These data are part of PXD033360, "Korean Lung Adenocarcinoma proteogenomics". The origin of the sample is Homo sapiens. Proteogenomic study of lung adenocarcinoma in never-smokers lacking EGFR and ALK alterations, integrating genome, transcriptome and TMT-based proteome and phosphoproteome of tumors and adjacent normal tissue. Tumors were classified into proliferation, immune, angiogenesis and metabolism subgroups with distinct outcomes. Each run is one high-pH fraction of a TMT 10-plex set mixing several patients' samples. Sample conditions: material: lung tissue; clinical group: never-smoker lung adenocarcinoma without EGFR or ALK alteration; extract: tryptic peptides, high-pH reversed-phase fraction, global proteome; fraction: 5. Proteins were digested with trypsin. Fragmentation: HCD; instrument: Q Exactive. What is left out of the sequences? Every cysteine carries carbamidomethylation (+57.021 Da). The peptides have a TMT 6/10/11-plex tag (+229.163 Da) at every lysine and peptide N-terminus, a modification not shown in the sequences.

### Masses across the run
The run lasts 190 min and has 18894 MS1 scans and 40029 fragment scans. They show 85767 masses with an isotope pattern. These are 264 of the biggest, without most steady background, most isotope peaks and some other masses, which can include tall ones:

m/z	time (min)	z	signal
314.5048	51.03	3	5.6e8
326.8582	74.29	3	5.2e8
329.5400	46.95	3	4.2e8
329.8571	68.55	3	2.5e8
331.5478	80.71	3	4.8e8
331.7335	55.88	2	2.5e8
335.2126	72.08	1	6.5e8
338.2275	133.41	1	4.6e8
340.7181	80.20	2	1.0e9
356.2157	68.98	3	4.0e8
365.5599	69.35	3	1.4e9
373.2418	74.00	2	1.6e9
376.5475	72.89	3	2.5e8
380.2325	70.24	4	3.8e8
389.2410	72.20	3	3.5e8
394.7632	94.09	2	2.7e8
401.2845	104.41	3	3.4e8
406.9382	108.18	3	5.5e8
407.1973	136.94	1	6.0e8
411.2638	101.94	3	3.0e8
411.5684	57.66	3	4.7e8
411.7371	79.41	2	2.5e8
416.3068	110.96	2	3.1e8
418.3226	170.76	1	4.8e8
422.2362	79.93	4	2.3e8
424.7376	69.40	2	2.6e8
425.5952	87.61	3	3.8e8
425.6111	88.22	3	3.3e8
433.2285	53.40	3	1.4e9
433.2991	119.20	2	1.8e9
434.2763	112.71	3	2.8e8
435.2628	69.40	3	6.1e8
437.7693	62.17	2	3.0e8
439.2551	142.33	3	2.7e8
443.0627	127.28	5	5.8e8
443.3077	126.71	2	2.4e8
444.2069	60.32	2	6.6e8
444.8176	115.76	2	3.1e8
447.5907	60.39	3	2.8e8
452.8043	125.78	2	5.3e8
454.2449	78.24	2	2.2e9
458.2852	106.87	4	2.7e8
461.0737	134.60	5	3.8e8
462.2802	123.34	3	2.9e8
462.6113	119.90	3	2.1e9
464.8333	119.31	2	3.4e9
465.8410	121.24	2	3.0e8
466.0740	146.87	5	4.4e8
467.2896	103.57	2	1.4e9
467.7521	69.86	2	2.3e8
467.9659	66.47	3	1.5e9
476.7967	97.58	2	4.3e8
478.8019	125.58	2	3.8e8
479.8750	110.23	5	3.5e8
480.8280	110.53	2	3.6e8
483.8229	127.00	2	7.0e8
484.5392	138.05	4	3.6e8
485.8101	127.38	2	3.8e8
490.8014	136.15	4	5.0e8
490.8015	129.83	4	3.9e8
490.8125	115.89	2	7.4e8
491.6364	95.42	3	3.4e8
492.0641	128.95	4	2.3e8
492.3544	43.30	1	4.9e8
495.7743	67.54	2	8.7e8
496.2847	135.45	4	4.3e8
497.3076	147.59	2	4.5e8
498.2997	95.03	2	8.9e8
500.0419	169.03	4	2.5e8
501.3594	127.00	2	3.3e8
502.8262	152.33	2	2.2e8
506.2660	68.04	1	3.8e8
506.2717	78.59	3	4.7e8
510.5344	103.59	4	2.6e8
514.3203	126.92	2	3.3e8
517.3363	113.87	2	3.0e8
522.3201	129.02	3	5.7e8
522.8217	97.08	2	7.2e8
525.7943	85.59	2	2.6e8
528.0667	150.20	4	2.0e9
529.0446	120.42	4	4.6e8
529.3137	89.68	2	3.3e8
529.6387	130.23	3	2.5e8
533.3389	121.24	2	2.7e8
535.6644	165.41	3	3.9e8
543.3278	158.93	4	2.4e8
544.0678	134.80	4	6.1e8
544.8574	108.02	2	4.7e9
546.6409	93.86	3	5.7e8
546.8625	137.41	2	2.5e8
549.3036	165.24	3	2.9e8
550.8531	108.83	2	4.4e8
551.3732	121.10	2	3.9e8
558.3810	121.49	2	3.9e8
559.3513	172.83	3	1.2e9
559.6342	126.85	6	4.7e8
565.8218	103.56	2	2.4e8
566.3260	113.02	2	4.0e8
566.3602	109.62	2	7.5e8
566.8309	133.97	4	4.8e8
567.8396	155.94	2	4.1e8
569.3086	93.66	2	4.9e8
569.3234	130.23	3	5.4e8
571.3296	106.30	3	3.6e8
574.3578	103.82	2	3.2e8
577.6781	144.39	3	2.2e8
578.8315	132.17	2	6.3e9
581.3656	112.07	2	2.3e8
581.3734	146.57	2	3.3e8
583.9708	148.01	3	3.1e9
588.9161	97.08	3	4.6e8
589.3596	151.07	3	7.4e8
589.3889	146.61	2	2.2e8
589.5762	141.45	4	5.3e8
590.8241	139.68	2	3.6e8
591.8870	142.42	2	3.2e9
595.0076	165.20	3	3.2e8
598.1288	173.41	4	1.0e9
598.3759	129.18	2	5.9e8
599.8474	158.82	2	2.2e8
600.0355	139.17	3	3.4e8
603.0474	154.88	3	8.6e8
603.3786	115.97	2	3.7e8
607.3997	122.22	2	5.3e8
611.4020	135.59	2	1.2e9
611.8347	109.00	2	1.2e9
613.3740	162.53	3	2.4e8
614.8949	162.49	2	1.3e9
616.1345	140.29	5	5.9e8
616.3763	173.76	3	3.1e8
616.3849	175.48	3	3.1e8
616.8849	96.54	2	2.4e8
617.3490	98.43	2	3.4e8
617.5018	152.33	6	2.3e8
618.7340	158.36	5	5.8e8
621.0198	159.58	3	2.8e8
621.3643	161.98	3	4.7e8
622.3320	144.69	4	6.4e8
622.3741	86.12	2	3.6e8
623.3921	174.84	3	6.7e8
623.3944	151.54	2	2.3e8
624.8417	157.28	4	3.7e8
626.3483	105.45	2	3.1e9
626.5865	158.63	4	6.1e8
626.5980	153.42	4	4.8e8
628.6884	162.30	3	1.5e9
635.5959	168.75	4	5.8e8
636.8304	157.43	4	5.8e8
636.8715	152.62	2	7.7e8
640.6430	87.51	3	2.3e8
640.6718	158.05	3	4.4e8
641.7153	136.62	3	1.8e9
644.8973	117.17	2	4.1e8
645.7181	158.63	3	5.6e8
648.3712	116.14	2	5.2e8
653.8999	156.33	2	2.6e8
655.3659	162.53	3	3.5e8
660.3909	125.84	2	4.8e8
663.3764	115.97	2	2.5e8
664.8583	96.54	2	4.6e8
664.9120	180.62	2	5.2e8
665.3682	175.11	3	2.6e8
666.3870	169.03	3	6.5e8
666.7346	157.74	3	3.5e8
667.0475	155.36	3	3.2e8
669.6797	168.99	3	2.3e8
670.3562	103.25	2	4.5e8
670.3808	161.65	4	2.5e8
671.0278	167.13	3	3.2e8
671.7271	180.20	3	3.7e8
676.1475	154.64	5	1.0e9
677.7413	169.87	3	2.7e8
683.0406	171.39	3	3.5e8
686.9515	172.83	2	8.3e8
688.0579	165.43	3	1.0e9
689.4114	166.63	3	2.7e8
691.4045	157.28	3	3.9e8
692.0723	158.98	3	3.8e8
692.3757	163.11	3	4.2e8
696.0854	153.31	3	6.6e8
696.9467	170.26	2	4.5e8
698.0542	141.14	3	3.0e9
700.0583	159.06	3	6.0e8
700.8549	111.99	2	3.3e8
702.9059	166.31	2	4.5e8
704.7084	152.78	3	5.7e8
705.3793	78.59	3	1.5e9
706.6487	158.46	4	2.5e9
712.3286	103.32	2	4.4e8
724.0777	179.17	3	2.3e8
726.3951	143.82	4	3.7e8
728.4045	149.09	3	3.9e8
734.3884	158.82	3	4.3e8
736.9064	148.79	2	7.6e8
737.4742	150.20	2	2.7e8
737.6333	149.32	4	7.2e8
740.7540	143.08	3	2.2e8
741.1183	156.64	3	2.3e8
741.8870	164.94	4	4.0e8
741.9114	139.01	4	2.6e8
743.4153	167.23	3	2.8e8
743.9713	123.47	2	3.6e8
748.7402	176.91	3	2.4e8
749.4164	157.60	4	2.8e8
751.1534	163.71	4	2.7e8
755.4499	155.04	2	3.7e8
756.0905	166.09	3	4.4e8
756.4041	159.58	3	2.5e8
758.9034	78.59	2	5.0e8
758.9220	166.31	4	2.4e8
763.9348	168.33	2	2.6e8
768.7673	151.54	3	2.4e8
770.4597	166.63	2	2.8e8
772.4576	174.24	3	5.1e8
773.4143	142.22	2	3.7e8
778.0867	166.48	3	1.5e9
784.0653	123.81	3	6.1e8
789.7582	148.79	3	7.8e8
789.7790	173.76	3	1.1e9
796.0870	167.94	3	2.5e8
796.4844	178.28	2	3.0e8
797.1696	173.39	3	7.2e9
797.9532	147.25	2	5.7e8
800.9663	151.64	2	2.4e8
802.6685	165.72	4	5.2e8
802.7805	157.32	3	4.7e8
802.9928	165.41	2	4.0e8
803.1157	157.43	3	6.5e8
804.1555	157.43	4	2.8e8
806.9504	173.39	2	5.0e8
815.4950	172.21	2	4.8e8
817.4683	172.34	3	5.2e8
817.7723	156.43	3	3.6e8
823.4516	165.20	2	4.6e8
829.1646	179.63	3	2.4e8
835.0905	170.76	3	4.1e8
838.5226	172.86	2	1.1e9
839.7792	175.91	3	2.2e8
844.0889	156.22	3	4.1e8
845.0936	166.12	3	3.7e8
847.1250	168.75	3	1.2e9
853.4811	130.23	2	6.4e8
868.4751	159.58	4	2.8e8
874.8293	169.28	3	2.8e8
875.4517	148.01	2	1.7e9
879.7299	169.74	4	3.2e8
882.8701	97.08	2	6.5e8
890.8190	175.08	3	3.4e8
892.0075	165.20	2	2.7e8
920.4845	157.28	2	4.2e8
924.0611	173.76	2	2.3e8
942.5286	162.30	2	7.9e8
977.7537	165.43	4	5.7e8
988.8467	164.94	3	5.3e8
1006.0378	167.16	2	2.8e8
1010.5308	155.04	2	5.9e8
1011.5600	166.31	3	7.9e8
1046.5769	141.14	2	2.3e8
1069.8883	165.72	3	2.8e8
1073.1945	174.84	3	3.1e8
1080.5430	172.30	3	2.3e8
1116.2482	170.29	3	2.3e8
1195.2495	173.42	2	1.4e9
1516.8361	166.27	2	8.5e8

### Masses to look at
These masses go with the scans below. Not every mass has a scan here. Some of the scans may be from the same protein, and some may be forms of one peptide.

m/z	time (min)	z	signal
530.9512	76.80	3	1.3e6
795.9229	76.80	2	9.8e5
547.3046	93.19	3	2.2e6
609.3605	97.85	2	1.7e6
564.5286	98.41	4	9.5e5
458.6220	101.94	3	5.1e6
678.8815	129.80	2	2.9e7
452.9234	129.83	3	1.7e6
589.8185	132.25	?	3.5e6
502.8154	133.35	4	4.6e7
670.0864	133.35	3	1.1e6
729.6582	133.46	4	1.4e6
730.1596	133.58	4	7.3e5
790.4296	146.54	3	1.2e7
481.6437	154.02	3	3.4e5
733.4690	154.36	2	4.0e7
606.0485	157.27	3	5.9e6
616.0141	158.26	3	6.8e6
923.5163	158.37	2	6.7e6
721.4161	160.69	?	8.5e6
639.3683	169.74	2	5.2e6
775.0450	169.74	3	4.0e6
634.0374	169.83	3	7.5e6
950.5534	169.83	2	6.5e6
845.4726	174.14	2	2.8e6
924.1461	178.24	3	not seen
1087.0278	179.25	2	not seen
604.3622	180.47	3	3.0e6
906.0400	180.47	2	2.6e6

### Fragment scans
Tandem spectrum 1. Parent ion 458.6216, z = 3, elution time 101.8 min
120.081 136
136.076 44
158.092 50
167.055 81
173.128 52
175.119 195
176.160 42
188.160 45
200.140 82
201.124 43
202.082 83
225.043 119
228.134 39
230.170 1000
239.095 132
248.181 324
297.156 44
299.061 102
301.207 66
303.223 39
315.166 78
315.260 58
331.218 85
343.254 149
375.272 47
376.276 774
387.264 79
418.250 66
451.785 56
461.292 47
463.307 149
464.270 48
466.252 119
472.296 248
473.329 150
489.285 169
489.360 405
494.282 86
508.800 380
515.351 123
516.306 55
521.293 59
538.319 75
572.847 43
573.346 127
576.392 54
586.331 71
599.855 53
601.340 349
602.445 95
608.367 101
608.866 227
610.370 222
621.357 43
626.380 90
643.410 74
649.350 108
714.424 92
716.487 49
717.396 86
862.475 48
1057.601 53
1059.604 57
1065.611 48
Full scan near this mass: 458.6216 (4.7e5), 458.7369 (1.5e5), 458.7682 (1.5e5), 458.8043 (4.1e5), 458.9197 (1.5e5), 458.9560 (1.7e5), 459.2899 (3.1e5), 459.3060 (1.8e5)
Peptide call: LEELQRK - toss-up / IEELQRK - long shot / LEEQRLK - long shot
Marked peaks (top candidate):
230.170: cleaved tag
315.260: a1+
343.254: b1+
376.276: y1+
387.264: y4++
451.785: y5++
472.296: b2+
515.351: y2-NH3+
516.306: y6++
573.346: a3+
601.340: b3+
643.410: y3-NH3+
714.424: b4+

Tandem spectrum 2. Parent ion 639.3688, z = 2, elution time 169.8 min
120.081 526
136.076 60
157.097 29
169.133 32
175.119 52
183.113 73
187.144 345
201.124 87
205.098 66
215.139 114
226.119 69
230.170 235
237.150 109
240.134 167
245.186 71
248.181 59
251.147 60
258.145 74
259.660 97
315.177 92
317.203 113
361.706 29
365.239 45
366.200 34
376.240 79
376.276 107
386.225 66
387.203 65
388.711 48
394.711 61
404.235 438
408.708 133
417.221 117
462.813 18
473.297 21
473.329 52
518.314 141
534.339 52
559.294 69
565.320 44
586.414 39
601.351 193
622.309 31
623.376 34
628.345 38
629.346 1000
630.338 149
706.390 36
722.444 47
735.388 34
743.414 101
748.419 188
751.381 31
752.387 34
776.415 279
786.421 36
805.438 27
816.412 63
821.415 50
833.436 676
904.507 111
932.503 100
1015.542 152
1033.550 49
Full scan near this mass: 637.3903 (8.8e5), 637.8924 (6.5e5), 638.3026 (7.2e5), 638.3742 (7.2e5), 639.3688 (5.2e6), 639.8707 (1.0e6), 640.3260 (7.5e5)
Peptide call: SSPQFGVTLL - near certain
Marked peaks:
120.081: F immonium
157.097: GV internal
183.113: VT-H2O internal
187.144: TL-CO internal
201.124: VT internal
205.098: FG internal
215.139: TL internal
226.119: PQ internal
230.170: cleaved tag
240.134: GVT-H2O internal
245.186: y2+
258.145: GVT internal
317.203: b1+
376.240: a2+
386.225: b2-H2O+
404.235: b2+
473.297: a3+
601.351: a4+
629.346: b4+
748.419: a5+
776.415: b5+
805.438: a6+
816.412: b6-NH3+
833.436: b6+
904.507: a7+
932.503: b7+
1015.542: b8-H2O+
1033.550: b8+

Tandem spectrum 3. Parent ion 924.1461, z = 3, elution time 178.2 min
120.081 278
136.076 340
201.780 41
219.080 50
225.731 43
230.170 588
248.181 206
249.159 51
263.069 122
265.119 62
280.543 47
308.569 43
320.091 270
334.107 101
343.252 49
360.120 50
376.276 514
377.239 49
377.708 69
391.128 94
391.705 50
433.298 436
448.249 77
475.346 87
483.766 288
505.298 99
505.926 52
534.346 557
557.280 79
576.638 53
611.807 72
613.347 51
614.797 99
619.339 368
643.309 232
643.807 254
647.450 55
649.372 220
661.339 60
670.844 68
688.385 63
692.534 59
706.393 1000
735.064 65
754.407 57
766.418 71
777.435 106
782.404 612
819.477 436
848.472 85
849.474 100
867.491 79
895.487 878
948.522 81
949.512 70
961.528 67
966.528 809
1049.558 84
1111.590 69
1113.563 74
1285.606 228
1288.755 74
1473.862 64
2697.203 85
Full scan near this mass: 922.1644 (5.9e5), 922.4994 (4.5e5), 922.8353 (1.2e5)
Peptide call: FQNYLAM[+15.9949]DGFLLYELGDTGK picked at isotope +1 - near certain
Marked peaks:
120.081: F immonium
136.076: Y immonium
219.080: AM[+15.9949] internal
230.170: cleaved tag
263.069: M[+15.9949]D internal
320.091: M[+15.9949]DG internal
334.107: AM[+15.9949]D internal
376.276: y1+
377.239: b1+
391.128: AM[+15.9949]DG internal
433.298: y2+
505.298: b2+
534.346: y3+
619.339: b3+
649.372: y4+
688.385: y5-H2O+
706.393: y5+
754.407: a4+
782.404: b4+
819.477: y6+
867.491: a5+
895.487: b5+
948.522: y7+
966.528: b6+
1049.558: b7-CH4SO+
1111.590: y8+
1113.563: b7+
1285.606: b9+

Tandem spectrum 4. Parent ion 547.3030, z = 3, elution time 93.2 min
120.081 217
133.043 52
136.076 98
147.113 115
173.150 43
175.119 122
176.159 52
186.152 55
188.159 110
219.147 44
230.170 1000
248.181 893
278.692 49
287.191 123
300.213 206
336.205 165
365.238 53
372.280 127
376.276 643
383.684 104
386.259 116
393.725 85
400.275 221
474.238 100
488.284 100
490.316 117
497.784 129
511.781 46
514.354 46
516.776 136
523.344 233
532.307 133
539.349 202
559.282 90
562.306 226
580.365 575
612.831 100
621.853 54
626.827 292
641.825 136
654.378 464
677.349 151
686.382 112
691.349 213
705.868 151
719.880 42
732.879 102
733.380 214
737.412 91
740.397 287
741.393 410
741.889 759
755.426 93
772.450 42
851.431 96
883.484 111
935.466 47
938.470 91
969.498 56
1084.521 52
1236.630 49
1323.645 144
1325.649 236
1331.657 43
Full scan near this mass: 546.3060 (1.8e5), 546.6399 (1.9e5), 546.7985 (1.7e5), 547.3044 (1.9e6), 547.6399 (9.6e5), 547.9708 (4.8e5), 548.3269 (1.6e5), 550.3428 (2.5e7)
Peptide call: GIRDTQCGFK - near certain
Marked peaks:
120.081: F immonium
133.043: C(cam) immonium
230.170: cleaved tag
278.692: b3++
287.191: b1+
336.205: b4++
372.280: a2+
376.276: y1+
400.275: b2+
523.344: y2+
539.349: b3-NH3+
559.282: b8++
580.365: y3+
654.378: b4-NH3+
740.397: y4+
755.426: b5-NH3+
772.450: b5+
851.431: y5-NH3+
883.484: b6-NH3+
969.498: y6+
1084.521: y7+

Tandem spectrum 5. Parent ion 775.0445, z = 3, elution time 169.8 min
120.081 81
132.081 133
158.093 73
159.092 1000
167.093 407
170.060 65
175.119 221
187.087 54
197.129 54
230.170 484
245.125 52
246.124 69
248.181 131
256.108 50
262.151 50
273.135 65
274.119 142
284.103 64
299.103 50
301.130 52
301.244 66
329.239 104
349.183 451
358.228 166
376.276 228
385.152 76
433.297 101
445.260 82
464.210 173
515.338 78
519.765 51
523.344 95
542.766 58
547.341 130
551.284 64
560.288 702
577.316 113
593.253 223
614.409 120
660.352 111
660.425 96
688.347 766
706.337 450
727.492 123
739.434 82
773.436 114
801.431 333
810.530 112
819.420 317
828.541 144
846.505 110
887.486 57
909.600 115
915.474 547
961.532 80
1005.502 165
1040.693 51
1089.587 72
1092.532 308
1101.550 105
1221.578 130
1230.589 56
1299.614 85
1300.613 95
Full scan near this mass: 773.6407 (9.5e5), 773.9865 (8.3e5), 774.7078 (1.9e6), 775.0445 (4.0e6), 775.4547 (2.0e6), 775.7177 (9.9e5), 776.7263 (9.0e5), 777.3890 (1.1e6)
Peptide call: QSDQINWESWLLEDSSR picked at isotope +1 - near certain
Marked peaks:
158.093: y1-NH3+
159.092: W immonium
175.119: y1+
230.170: cleaved tag
245.125: y2-NH3+
246.124: SW-CO internal
256.108: SW-H2O internal
262.151: y2+
273.135: NW-CO internal
274.119: SW internal
301.130: NW internal
349.183: y3+
358.228: b1+
445.260: b2+
464.210: y4+
560.288: b3+
593.253: y5+
660.352: a4+
688.347: b4+
706.337: y6+
773.436: a5+
801.431: b5+
819.420: y7+
915.474: b6+
1005.502: y8+
1092.532: y9+
1101.550: b7+
1221.578: y10+
1230.589: b8+
1299.614: b9-H2O+
1300.613: b9-NH3+

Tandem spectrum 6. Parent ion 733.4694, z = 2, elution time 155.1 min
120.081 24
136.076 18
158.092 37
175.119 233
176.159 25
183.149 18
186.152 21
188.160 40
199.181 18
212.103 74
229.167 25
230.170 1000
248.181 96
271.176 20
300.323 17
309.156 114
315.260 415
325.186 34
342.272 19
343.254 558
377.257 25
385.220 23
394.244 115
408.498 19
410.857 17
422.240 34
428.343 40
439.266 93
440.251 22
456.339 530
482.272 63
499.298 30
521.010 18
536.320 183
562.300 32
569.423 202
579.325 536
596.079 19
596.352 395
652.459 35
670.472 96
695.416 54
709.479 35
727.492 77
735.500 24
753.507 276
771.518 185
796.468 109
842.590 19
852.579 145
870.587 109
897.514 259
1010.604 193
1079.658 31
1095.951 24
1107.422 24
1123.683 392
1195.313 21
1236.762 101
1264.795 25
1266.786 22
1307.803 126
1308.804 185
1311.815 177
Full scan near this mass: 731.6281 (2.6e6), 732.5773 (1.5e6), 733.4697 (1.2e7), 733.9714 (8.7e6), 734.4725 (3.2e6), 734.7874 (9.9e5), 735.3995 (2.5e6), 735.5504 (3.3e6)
Peptide call: ILITTVPPNLR - near certain
Marked peaks:
158.092: y1-NH3+
175.119: y1+
212.103: PN internal
230.170: cleaved tag
271.176: y2-NH3+
309.156: PPN internal
315.260: a1+
325.186: PNL internal
343.254: b1+
385.220: y3-NH3+
422.240: PPNL internal
428.343: a2+
456.339: b2+
482.272: y4-NH3+
499.298: y4+
569.423: b3+
579.325: y5-NH3+
596.352: y5+
652.459: b4-H2O+
670.472: b4+
695.416: y6+
753.507: b5-H2O+
771.518: b5+
796.468: y7+
842.590: a6+
852.579: b6-H2O+
870.587: b6+
897.514: y8+
1010.604: y9+
1123.683: y10+

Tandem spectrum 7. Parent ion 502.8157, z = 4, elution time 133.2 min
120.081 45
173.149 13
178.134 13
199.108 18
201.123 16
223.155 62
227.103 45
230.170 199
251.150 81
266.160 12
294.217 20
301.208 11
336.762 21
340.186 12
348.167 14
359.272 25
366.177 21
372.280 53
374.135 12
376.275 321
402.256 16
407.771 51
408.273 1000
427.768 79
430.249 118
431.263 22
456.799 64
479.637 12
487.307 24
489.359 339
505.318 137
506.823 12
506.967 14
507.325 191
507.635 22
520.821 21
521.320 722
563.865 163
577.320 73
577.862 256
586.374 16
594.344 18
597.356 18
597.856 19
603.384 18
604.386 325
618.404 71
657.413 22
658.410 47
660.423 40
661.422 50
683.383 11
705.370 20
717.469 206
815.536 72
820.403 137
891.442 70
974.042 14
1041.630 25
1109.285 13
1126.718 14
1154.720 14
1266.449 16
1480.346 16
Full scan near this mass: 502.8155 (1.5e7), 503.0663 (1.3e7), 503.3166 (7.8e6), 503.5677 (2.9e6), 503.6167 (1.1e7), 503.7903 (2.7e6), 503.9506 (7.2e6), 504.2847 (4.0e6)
Peptide call: KLDPELHLDIK - near certain
Marked peaks:
199.108: PE-CO internal
223.155: LH-CO internal
227.103: PE internal
230.170: cleaved tag
251.150: LH internal
294.217: b1++
340.186: PEL internal
366.177: HLD internal
376.275: y1+
408.273: b3++
427.768: y5++
431.263: b7+++
456.799: b4++
489.359: y2+
521.320: b5++
577.862: b6++
586.374: y3-H2O+
597.356: y8++
597.856: y8++ isotope
604.386: y3+
717.469: y4+
815.536: b3+
1041.630: b5+
1126.718: a6+
1154.720: b6+

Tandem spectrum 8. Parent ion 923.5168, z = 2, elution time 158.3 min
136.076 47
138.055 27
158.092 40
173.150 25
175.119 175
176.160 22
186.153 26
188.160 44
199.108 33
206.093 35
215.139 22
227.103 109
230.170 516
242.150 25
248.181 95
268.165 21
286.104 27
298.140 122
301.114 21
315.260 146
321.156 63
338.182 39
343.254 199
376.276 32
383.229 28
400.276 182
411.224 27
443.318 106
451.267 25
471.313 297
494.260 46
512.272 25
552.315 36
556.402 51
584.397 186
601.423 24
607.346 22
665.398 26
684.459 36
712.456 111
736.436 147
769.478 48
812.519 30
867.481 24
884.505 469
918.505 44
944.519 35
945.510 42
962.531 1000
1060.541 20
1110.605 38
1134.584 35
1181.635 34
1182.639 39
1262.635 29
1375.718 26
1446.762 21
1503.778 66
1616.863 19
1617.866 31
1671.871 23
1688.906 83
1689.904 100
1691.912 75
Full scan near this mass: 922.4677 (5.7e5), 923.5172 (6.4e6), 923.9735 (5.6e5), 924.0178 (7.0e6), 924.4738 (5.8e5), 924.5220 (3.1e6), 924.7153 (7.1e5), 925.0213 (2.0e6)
Peptide call: LGALQGDPEALTLYR - near certain
Marked peaks:
136.076: Y immonium
158.092: y1-NH3+
175.119: y1+
199.108: PE-CO internal
215.139: LT internal
227.103: PE internal
230.170: cleaved tag
242.150: LQ internal
298.140: PEA internal
301.114: QGD internal
315.260: a1+
321.156: y2-NH3+
338.182: y2+
343.254: b1+
400.276: b2+
411.224: PEAL internal
443.318: a3+
451.267: y3+
471.313: b3+
512.272: PEALT internal
552.315: y4+
556.402: a4+
584.397: b4+
665.398: y5+
684.459: a5+
712.456: b5+
736.436: y6+
769.478: b6+
867.481: b7-NH3+
884.505: b7+
944.519: y8-H2O+
945.510: y8-NH3+
962.531: y8+
1060.541: y9-NH3+
1110.605: b9+
1134.584: y10+
1181.635: b10+
1182.639: b10+ isotope
1262.635: y11+
1375.718: y12+
1446.762: y13+
1503.778: y14+

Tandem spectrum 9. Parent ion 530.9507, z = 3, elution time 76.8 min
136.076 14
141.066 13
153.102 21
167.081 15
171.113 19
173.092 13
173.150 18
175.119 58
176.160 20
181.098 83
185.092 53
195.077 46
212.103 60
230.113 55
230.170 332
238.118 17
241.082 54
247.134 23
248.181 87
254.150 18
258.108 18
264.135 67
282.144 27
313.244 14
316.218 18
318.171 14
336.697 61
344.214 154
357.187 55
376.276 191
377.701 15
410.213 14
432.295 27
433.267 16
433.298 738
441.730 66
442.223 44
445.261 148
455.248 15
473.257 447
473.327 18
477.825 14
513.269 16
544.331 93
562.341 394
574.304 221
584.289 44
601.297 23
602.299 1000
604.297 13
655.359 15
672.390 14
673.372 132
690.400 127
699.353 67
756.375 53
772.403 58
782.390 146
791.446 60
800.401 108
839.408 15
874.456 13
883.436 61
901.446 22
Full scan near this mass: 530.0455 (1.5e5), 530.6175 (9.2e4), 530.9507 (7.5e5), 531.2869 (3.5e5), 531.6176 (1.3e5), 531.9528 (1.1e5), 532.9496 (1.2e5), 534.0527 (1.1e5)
Peptide call: NEEPTTQEGK - near certain
Marked peaks:
212.103: TQ-H2O internal
230.113: TQ internal
230.170: cleaved tag
258.108: QE internal
316.218: a1+
336.697: y4-H2O++
344.214: b1+
376.276: y1+
433.298: y2+
445.261: a2+
455.248: b2-H2O+
473.257: b2+
544.331: y3-H2O+
562.341: y3+
574.304: a3+
584.289: b3-H2O+
602.299: b3+
672.390: y4-H2O+
673.372: y4-NH3+
690.400: y4+
699.353: b4+
772.403: a5+
782.390: b5-H2O+
791.446: y5+
800.401: b5+
883.436: b6-H2O+
901.446: b6+

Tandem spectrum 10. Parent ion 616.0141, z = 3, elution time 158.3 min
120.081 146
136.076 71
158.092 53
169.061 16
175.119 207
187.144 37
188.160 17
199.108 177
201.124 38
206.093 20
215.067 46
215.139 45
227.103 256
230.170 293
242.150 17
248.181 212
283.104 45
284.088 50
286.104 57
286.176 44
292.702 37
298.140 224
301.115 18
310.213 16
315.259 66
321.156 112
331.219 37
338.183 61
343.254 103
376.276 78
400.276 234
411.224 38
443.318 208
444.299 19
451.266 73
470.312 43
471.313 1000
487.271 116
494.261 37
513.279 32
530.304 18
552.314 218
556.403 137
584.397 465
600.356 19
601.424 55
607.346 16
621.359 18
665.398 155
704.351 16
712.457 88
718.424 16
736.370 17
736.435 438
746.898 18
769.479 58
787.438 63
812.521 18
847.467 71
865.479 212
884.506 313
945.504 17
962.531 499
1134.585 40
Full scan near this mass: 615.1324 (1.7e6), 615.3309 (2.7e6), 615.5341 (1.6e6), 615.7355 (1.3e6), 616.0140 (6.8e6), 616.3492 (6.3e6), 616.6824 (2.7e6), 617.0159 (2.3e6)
Same neutral mass as scan 8, in a different charge state and at about the same time. Shared peaks include that scan's y1+, y2+, y3+, y4+, y5+, y6+, y8+ and y10+.
Peptide call: LGALQGDPEALTLYR - near certain
Marked peaks:
136.076: Y immonium
158.092: y1-NH3+
175.119: y1+
187.144: LT-CO internal
199.108: PE-CO internal
215.139: LT internal
227.103: PE internal
230.170: cleaved tag
242.150: LQ internal
286.176: ALT internal
298.140: PEA internal
301.115: QGD internal
315.259: a1+
321.156: y2-NH3+
338.183: y2+
343.254: b1+
400.276: b2+
411.224: PEAL internal
443.318: a3+
451.266: y3+
471.313: b3+
552.314: y4+
556.403: a4+
584.397: b4+
665.398: y5+
712.457: b5+
718.424: y6-H2O+
736.435: y6+
769.479: b6+
847.467: y7-H2O+
865.479: y7+
884.506: b7+
945.504: y8-NH3+
962.531: y8+
1134.585: y10+

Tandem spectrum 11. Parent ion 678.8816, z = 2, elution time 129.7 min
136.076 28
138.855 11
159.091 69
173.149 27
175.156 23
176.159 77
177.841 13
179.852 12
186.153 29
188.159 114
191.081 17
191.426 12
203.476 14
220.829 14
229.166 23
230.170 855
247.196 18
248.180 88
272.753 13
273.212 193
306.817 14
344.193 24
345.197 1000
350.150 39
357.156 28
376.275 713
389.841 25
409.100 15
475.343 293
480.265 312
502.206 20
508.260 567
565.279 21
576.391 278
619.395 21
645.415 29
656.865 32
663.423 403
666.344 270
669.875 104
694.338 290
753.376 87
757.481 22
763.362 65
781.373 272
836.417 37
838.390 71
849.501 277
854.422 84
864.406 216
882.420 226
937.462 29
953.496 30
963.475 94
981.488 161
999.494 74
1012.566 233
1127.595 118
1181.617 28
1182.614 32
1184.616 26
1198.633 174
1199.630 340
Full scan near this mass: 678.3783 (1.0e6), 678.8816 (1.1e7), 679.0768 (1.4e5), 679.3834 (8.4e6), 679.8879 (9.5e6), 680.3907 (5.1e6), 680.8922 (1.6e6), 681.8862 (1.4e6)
Peptide call: DYWSTVK - near certain
Marked peaks:
136.076: Y immonium
159.091: W immonium
230.170: cleaved tag
345.197: b1+
350.150: YW internal
376.275: y1+
475.343: y2+
480.265: a2+
508.260: b2+
576.391: y3+
645.415: y4-H2O+
663.423: y4+
666.344: a3+
669.875: parent-H2O++
694.338: b3+
753.376: a4+
763.362: b4-H2O+
781.373: b4+
849.501: y5+
854.422: a5+
864.406: b5-H2O+
882.420: b5+
953.496: a6+
963.475: b6-H2O+
981.488: b6+
1012.566: y6+

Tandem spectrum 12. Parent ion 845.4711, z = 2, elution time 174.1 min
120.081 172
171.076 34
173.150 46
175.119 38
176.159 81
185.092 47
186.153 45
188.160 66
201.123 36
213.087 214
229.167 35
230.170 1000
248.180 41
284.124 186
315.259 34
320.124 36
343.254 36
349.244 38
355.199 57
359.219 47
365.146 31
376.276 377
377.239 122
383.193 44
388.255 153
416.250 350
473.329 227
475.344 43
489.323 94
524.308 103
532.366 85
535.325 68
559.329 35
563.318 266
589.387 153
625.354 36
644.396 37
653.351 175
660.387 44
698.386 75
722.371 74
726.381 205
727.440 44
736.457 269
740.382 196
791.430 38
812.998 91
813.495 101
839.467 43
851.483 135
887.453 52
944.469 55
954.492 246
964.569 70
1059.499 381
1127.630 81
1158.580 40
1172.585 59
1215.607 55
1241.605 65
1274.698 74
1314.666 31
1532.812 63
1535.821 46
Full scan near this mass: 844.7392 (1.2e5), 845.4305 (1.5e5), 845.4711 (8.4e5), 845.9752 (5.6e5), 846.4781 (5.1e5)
Peptide call: WFYIDFGGVK - near certain
Marked peaks:
120.081: F immonium
230.170: cleaved tag
320.124: DFG internal
376.276: y1+
388.255: a1+
416.250: b1+
475.344: y2+
532.366: y3+
535.325: a2+
563.318: b2+
589.387: y4+
698.386: a3+
726.381: b3+
736.457: y5+
839.467: b4+
851.483: y6+
954.492: b5+
964.569: y7+
1127.630: y8+
1158.580: b7+
1215.607: b8+
1274.698: y9+
1314.666: b9+

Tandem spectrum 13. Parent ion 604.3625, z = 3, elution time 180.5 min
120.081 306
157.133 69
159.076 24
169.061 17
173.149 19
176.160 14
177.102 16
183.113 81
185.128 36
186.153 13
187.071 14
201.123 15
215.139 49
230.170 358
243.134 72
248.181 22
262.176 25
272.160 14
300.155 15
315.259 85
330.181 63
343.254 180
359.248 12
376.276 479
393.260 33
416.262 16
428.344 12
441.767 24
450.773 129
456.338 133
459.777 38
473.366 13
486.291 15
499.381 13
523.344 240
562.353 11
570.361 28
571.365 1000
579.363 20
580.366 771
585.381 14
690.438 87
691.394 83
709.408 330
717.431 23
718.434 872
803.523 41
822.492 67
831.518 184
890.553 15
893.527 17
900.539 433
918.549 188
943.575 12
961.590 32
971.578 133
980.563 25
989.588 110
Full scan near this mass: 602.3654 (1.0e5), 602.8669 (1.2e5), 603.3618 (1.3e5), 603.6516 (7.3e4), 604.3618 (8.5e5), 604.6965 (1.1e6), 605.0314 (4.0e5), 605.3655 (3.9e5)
Peptide call: IIDFLSALEGFK - near certain
Marked peaks:
120.081: F immonium
157.133: AL-CO internal
159.076: SA internal
169.061: EG-H2O internal
183.113: LS-H2O internal
185.128: AL internal
187.071: EG internal
201.123: LS internal
215.139: LE-CO internal
230.170: cleaved tag
243.134: LE internal
262.176: y2++
272.160: LSA internal
300.155: LEG internal
315.259: a1+
343.254: b1+
359.248: y1-NH3+
376.276: y1+
428.344: a2+
456.338: b2+
523.344: y2+
562.353: y3-H2O+
571.365: b3+
580.366: y3+
690.438: a4+
691.394: y4-H2O+
709.408: y4+
718.434: b4+
803.523: a5+
822.492: y5+
831.518: b5+
890.553: a6+
893.527: y6+
900.539: b6-H2O+
918.549: b6+
961.590: a7+
971.578: b7-H2O+
980.563: y7+
989.588: b7+

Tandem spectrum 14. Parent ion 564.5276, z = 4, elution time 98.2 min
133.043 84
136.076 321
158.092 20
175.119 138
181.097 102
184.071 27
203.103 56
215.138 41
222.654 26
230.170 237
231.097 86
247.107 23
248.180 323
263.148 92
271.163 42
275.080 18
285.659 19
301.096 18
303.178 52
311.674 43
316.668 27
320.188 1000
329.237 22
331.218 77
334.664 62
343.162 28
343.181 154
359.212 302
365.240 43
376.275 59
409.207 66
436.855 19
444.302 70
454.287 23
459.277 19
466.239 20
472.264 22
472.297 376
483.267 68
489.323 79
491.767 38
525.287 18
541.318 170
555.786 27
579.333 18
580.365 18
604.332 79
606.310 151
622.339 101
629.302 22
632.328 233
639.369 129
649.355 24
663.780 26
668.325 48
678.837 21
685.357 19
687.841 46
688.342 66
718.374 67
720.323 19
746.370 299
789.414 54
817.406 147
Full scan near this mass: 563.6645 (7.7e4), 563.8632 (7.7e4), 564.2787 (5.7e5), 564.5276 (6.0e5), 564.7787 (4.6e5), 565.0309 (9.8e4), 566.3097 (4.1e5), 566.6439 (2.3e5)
Peptide call: EICNAYTELNDPM[+15.9949]RQR - very likely
Marked peaks:
133.043: C(cam) immonium
136.076: Y immonium
158.092: y1-NH3+
175.119: y1+
230.170: cleaved tag
303.178: y2+
331.218: a1+
343.162: LND internal
359.212: b1+
444.302: a2+
454.287: b2-H2O+
459.277: y3+
472.297: b2+
604.332: a3+
606.310: y4+
629.302: y10-H2O++
632.328: b3+
639.369: y5-CH4SO+
718.374: a4+
746.370: b4+
789.414: a5+
817.406: b5+

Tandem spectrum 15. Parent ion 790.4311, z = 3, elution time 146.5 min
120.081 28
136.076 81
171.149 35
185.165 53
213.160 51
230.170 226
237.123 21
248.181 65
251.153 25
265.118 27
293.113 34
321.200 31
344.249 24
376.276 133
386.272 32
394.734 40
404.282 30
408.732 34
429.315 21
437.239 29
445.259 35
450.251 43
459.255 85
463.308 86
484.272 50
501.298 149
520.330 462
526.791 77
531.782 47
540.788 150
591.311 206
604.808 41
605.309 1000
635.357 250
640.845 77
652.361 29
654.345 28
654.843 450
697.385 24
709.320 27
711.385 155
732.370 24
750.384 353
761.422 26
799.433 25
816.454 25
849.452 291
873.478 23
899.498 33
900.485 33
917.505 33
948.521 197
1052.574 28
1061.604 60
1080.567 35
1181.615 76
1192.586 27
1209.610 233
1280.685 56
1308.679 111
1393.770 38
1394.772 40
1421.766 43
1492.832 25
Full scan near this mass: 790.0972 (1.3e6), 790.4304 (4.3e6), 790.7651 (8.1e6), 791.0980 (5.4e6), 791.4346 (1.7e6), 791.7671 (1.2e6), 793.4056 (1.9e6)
Peptide call: RDPAFTYEVIVVDDGSK - near certain
Marked peaks:
120.081: F immonium
136.076: Y immonium
185.165: VI-CO internal
213.160: VI internal
230.170: cleaved tag
237.123: TY-CO internal
251.153: b2++
265.118: TY internal
293.113: YE internal
376.276: y1+
386.272: b1+
408.732: b5++
450.251: b6-H2O++
459.255: b6++
463.308: y2+
484.272: b2-NH3+
501.298: b2+
520.330: y3+
531.782: b7-H2O++
540.788: b7++
591.311: y14+++
605.309: b8++
635.357: y4+
652.361: b4-NH3+
654.843: b9++
709.320: PAFTYE internal
711.385: b10++
732.370: y5-H2O+
750.384: y5+
799.433: b5-NH3+
816.454: b5+
849.452: y6+
899.498: b6-H2O+
900.485: b6-NH3+
917.505: b6+
948.521: y7+
1052.574: a7+
1061.604: y8+
1080.567: b7+
1181.615: a8+
1192.586: b8-NH3+
1209.610: b8+
1280.685: a9+
1308.679: b9+
1393.770: a10+
1394.772: a10+ isotope
1421.766: b10+

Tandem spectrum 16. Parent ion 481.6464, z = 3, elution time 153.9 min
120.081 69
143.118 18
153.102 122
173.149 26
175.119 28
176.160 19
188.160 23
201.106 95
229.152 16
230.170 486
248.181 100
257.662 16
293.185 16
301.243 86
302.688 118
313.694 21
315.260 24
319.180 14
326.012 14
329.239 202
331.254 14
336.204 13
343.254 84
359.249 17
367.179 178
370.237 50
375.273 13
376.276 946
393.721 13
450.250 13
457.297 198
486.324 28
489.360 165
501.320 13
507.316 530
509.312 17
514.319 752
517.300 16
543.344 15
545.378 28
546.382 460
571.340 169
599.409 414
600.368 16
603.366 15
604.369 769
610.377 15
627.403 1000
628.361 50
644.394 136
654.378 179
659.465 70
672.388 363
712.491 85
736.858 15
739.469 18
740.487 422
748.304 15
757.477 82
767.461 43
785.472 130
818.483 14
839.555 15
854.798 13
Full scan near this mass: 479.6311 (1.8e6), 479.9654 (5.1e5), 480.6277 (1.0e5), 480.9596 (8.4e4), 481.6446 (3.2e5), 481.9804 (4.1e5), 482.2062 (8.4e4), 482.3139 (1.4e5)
Peptide call: VQGLLVPMK - very likely
Marked peaks:
230.170: cleaved tag
301.243: a1+
302.688: y3++
329.239: b1+
359.249: y1-NH3+
376.276: y1+
457.297: b2+
486.324: a3+
507.316: y2+
514.319: b3+
599.409: a4+
604.369: y3+
610.377: b4-NH3+
627.403: b4+
712.491: a5+
740.487: b5+
839.555: b6+

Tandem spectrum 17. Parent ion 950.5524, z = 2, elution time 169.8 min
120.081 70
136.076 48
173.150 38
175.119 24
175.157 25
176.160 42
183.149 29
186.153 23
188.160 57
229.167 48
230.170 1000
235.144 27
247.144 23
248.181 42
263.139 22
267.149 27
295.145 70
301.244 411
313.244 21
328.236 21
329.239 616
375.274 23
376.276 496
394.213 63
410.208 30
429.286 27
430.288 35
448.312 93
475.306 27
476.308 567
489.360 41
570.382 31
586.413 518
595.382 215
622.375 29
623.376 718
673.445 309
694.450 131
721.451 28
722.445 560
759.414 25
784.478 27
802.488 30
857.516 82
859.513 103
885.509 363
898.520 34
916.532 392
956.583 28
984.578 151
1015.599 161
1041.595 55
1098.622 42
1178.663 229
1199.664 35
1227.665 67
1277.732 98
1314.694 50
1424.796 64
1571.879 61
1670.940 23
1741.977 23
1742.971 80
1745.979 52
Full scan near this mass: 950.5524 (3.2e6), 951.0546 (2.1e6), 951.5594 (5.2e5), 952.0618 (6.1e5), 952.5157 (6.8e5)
Peptide call: VFFVYVGGESPLK - near certain
Marked peaks:
120.081: F immonium
136.076: Y immonium
230.170: cleaved tag
235.144: VY-CO internal
247.144: FV internal
263.139: VY internal
267.149: FF-CO internal
295.145: FF internal
301.244: a1+
329.239: b1+
376.276: y1+
394.213: FFV internal
410.208: FVY internal
448.312: a2+
476.308: b2+
489.360: y2+
586.413: y3+
595.382: a3+
623.376: b3+
673.445: y4+
694.450: a4+
722.445: b4+
784.478: y5-H2O+
802.488: y5+
857.516: a5+
859.513: y6+
885.509: b5+
898.520: y7-H2O+
916.532: y7+
956.583: a6+
984.578: b6+
1015.599: y8+
1041.595: b7+
1098.622: b8+
1178.663: y9+
1199.664: a9+
1227.665: b9+
1277.732: y10+
1314.694: b10+
1424.796: y11+
1571.879: y12+

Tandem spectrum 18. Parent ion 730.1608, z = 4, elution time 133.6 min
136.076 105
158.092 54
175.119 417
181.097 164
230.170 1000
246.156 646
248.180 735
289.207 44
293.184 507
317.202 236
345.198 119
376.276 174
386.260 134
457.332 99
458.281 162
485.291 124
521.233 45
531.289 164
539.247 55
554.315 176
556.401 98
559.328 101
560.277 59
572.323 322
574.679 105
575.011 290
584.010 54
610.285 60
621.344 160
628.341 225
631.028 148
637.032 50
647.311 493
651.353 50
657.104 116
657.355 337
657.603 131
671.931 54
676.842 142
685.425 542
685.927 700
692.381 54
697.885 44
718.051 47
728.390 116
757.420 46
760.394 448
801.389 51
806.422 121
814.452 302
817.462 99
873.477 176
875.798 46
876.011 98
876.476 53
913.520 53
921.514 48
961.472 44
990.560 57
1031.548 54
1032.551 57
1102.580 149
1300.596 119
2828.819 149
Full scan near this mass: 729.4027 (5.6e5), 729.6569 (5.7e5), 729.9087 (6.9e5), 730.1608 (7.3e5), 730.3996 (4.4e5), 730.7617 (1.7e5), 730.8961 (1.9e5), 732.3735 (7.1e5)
Peptide call: SPASIEVVKPM[+15.9949]EAASAILSQADAR picked at isotope +2 - likely / SPASIEVVKP[+15.9949]MEAASAILSQADAR picked at isotope +2 - long shot
Marked peaks (top candidate):
158.092: y1-NH3+
175.119: y1+
181.097: y3++
230.170: cleaved tag
246.156: y2+
289.207: a1+
317.202: b1+
386.260: a2+
485.291: b3+
554.315: b4-H2O+
556.401: VVK internal
560.277: y5+
572.323: b4+
647.311: y6+
685.425: b9++
685.927: b9++ isotope
760.394: y7+
814.452: b6+
873.477: y8+
913.520: b7+
1031.548: y10+
1032.551: y10+ isotope
1102.580: y11+

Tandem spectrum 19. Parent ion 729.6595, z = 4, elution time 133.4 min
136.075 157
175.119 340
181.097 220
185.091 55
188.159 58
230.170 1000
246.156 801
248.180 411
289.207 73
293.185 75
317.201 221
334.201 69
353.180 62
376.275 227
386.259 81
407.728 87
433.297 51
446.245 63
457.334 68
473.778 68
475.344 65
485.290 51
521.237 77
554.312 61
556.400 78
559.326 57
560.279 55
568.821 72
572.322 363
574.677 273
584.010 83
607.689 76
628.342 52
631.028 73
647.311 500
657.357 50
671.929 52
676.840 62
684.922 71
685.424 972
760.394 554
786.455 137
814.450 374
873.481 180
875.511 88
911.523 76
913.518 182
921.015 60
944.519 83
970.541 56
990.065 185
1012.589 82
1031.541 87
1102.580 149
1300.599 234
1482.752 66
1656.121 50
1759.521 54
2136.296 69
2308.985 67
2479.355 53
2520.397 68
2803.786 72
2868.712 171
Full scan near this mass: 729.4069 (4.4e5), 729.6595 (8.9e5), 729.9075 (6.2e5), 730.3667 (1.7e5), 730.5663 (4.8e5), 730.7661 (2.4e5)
Peptide call: SPASIEVVKPM[+15.9949]EAASAILSQADAR - likely / SPASIEVVKP[+15.9949]MEAASAILSQADAR - long shot
Marked peaks (top candidate):
175.119: y1+
181.097: y3++
230.170: cleaved tag
246.156: y2+
289.207: a1+
317.201: b1+
386.259: a2+
457.334: VK internal
485.290: b3+
554.312: b4-H2O+
556.400: VVK internal
560.279: y5+
572.322: b4+
647.311: y6+
685.424: b9++
760.394: y7+
786.455: a6+
814.450: b6+
873.481: y8+
913.518: b7+
944.519: y9+
1012.589: b8+
1031.541: y10+
1102.580: y11+
1482.752: y15-CH4SO+

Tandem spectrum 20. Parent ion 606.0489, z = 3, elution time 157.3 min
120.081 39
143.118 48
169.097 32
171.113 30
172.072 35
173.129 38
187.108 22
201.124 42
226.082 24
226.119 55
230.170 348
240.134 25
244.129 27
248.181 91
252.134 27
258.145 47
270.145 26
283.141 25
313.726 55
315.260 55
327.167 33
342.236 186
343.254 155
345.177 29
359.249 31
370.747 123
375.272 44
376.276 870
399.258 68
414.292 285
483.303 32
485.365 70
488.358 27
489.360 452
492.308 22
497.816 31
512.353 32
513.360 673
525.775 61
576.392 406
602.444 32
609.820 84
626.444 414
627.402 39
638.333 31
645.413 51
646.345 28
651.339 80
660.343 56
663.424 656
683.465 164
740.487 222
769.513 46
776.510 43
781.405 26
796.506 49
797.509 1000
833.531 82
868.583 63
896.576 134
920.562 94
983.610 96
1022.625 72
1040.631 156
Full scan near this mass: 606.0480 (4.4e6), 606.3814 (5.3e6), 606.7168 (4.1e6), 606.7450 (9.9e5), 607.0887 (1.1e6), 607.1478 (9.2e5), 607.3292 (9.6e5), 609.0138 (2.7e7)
Peptide call: IAVIGGGVSGLSSIK - near certain
Marked peaks:
143.118: AV-CO internal
169.097: VS-H2O internal
171.113: AV internal
172.072: GGG internal
173.129: LS-CO internal
187.108: VS internal
201.124: LS internal
226.119: GVS-H2O internal
230.170: cleaved tag
240.134: SGL-H2O internal
244.129: GVS internal
258.145: SGL internal
315.260: a1+
343.254: b1+
345.177: SGLS internal
359.249: y1-NH3+
376.276: y1+
414.292: b2+
485.365: a3+
489.360: y2+
513.360: b3+
576.392: y3+
626.444: b4+
645.413: y4-H2O+
663.424: y4+
683.465: b5+
740.487: b6+
769.513: a7+
776.510: y5+
797.509: b7+
833.531: y6+
868.583: a8+
896.576: b8+
920.562: y7+
983.610: b9+
1022.625: b10-H2O+
1040.631: b10+

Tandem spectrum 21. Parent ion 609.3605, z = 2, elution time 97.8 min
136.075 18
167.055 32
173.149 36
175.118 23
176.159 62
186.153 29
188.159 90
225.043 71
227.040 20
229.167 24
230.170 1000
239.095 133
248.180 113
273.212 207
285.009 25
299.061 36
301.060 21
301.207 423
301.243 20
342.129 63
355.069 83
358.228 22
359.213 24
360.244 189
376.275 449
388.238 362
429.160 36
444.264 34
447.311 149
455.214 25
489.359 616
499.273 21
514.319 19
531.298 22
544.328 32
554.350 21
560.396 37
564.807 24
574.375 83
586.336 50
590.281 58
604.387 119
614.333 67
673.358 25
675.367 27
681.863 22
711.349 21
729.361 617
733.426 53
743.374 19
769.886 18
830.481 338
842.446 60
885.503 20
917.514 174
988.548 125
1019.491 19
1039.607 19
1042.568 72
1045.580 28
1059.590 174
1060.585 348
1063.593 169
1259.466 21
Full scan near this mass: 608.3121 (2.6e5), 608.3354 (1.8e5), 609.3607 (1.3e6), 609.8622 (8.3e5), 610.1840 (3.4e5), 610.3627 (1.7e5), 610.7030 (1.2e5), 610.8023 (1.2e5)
Peptide call: ASPEDIK - near certain
Marked peaks:
230.170: cleaved tag
273.212: a1+
301.207: b1+
342.129: PED internal
360.244: a2+
376.275: y1+
388.238: b2+
429.160: SPED internal
455.214: PEDI internal
489.359: y2+
586.336: a4+
604.387: y3+
614.333: b4+
711.349: b5-H2O+
729.361: b5+
733.426: y4+
830.481: y5+
842.446: b6+
917.514: y6+

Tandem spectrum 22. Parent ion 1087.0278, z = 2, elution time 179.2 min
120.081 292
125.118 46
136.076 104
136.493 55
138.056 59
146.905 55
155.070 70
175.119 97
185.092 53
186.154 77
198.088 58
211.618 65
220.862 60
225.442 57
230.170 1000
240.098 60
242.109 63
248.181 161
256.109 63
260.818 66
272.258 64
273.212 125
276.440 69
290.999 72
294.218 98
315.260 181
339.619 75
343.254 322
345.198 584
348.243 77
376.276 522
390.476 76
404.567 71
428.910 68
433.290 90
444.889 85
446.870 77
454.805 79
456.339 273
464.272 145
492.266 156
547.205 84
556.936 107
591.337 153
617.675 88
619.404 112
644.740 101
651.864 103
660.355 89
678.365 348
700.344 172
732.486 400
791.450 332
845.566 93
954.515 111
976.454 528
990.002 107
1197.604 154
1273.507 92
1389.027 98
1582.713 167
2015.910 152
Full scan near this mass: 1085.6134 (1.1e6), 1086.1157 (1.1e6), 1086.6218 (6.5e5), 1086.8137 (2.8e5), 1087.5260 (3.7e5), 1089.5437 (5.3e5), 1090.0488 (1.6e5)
Peptide call: DFVSLYQDFENFYTR - near certain
Marked peaks:
120.081: F immonium
136.076: Y immonium
175.119: y1+
230.170: cleaved tag
345.198: b1+
464.272: a2+
492.266: b2+
591.337: b3+
660.355: b4-H2O+
678.365: b4+
700.344: y5+
791.450: b5+
954.515: b6+
976.454: y7+
1197.604: b8+
1582.713: y12+

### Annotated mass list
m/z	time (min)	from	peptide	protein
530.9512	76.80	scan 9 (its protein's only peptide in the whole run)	NEEPTTQEGK	SPECC1 (rests on one peptide)
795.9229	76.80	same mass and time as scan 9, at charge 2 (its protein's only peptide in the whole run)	NEEPTTQEGK	SPECC1 (rests on one peptide)
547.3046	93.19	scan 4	GIRDTQCGFK	ALG5
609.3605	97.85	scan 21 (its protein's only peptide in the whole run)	ASPEDIK	DNAJB6 (or a close relative) (rests on one peptide)
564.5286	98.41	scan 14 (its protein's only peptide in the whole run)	EICNAYTELNDPM[+15.9949]RQR	KARS1 (rests on one peptide)
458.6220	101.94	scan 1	LEELQRK (only a guess)	VPS18 (or a close relative), if the peptide is right
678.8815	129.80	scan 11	DYWSTVK	APOC3
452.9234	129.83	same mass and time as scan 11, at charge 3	DYWSTVK	APOC3
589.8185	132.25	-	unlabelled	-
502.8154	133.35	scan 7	KLDPELHLDIK	ILF2
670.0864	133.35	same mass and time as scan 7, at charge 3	KLDPELHLDIK	ILF2
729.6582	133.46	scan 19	SPASIEVVKPM[+15.9949]EAASAILSQADAR (site uncertain)	GNL3
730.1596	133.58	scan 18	SPASIEVVKPM[+15.9949]EAASAILSQADAR picked at isotope +2 (site uncertain)	GNL3
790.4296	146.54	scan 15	RDPAFTYEVIVVDDGSK	ALG5
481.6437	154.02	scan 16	VQGLLVPMK	NUP214
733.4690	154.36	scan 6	ILITTVPPNLR	ILF2
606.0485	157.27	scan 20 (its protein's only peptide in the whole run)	IAVIGGGVSGLSSIK	FMO5 (rests on one peptide)
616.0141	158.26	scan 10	LGALQGDPEALTLYR	VPS18
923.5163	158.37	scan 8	LGALQGDPEALTLYR	VPS18
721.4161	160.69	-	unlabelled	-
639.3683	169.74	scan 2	SSPQFGVTLL	SLC25A13
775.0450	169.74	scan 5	QSDQINWESWLLEDSSR picked at isotope +1	NUP214
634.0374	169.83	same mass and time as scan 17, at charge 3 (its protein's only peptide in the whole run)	VFFVYVGGESPLK	TMX3 (rests on one peptide)
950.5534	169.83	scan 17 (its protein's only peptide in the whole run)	VFFVYVGGESPLK	TMX3 (rests on one peptide)
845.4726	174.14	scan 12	WFYIDFGGVK	SLC25A13
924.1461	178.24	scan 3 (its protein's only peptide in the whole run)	FQNYLAM[+15.9949]DGFLLYELGDTGK picked at isotope +1	TMX3 (rests on one peptide)
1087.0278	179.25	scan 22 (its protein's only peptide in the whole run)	DFVSLYQDFENFYTR	SPTLC2 (rests on one peptide)
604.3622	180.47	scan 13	IIDFLSALEGFK	MSH6
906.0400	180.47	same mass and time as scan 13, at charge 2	IIDFLSALEGFK	MSH6

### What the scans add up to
- Scans 2 and 12: 2 peptides of Electrogenic aspartate/glutamate antiporter SLC25A13, mitochondrial (SLC25A13, Q9UJS0). These scans cover residues 589-598 and 606-615 of its 675 residues.
- Scans 3 and 17: 2 peptides of Protein disulfide-isomerase TMX3 (TMX3, Q96JJ7). These scans cover residues 152-164 and 228-247 of its 454 residues.
- Scans 4 and 15: 2 peptides of Dolichyl-phosphate beta-glucosyltransferase (ALG5, Q9Y673). These scans cover residues 97-113 and 230-239 of its 324 residues.
- Scans 5 and 16: 2 peptides of Nuclear pore complex protein Nup214 (NUP214, P35658). These scans cover residues 84-92 and 332-348 of its 2090 residues.
- Scans 6 and 7: 2 peptides of Interleukin enhancer-binding factor 2 (ILF2, Q12905). These scans cover residues 175-196 of its 390 residues.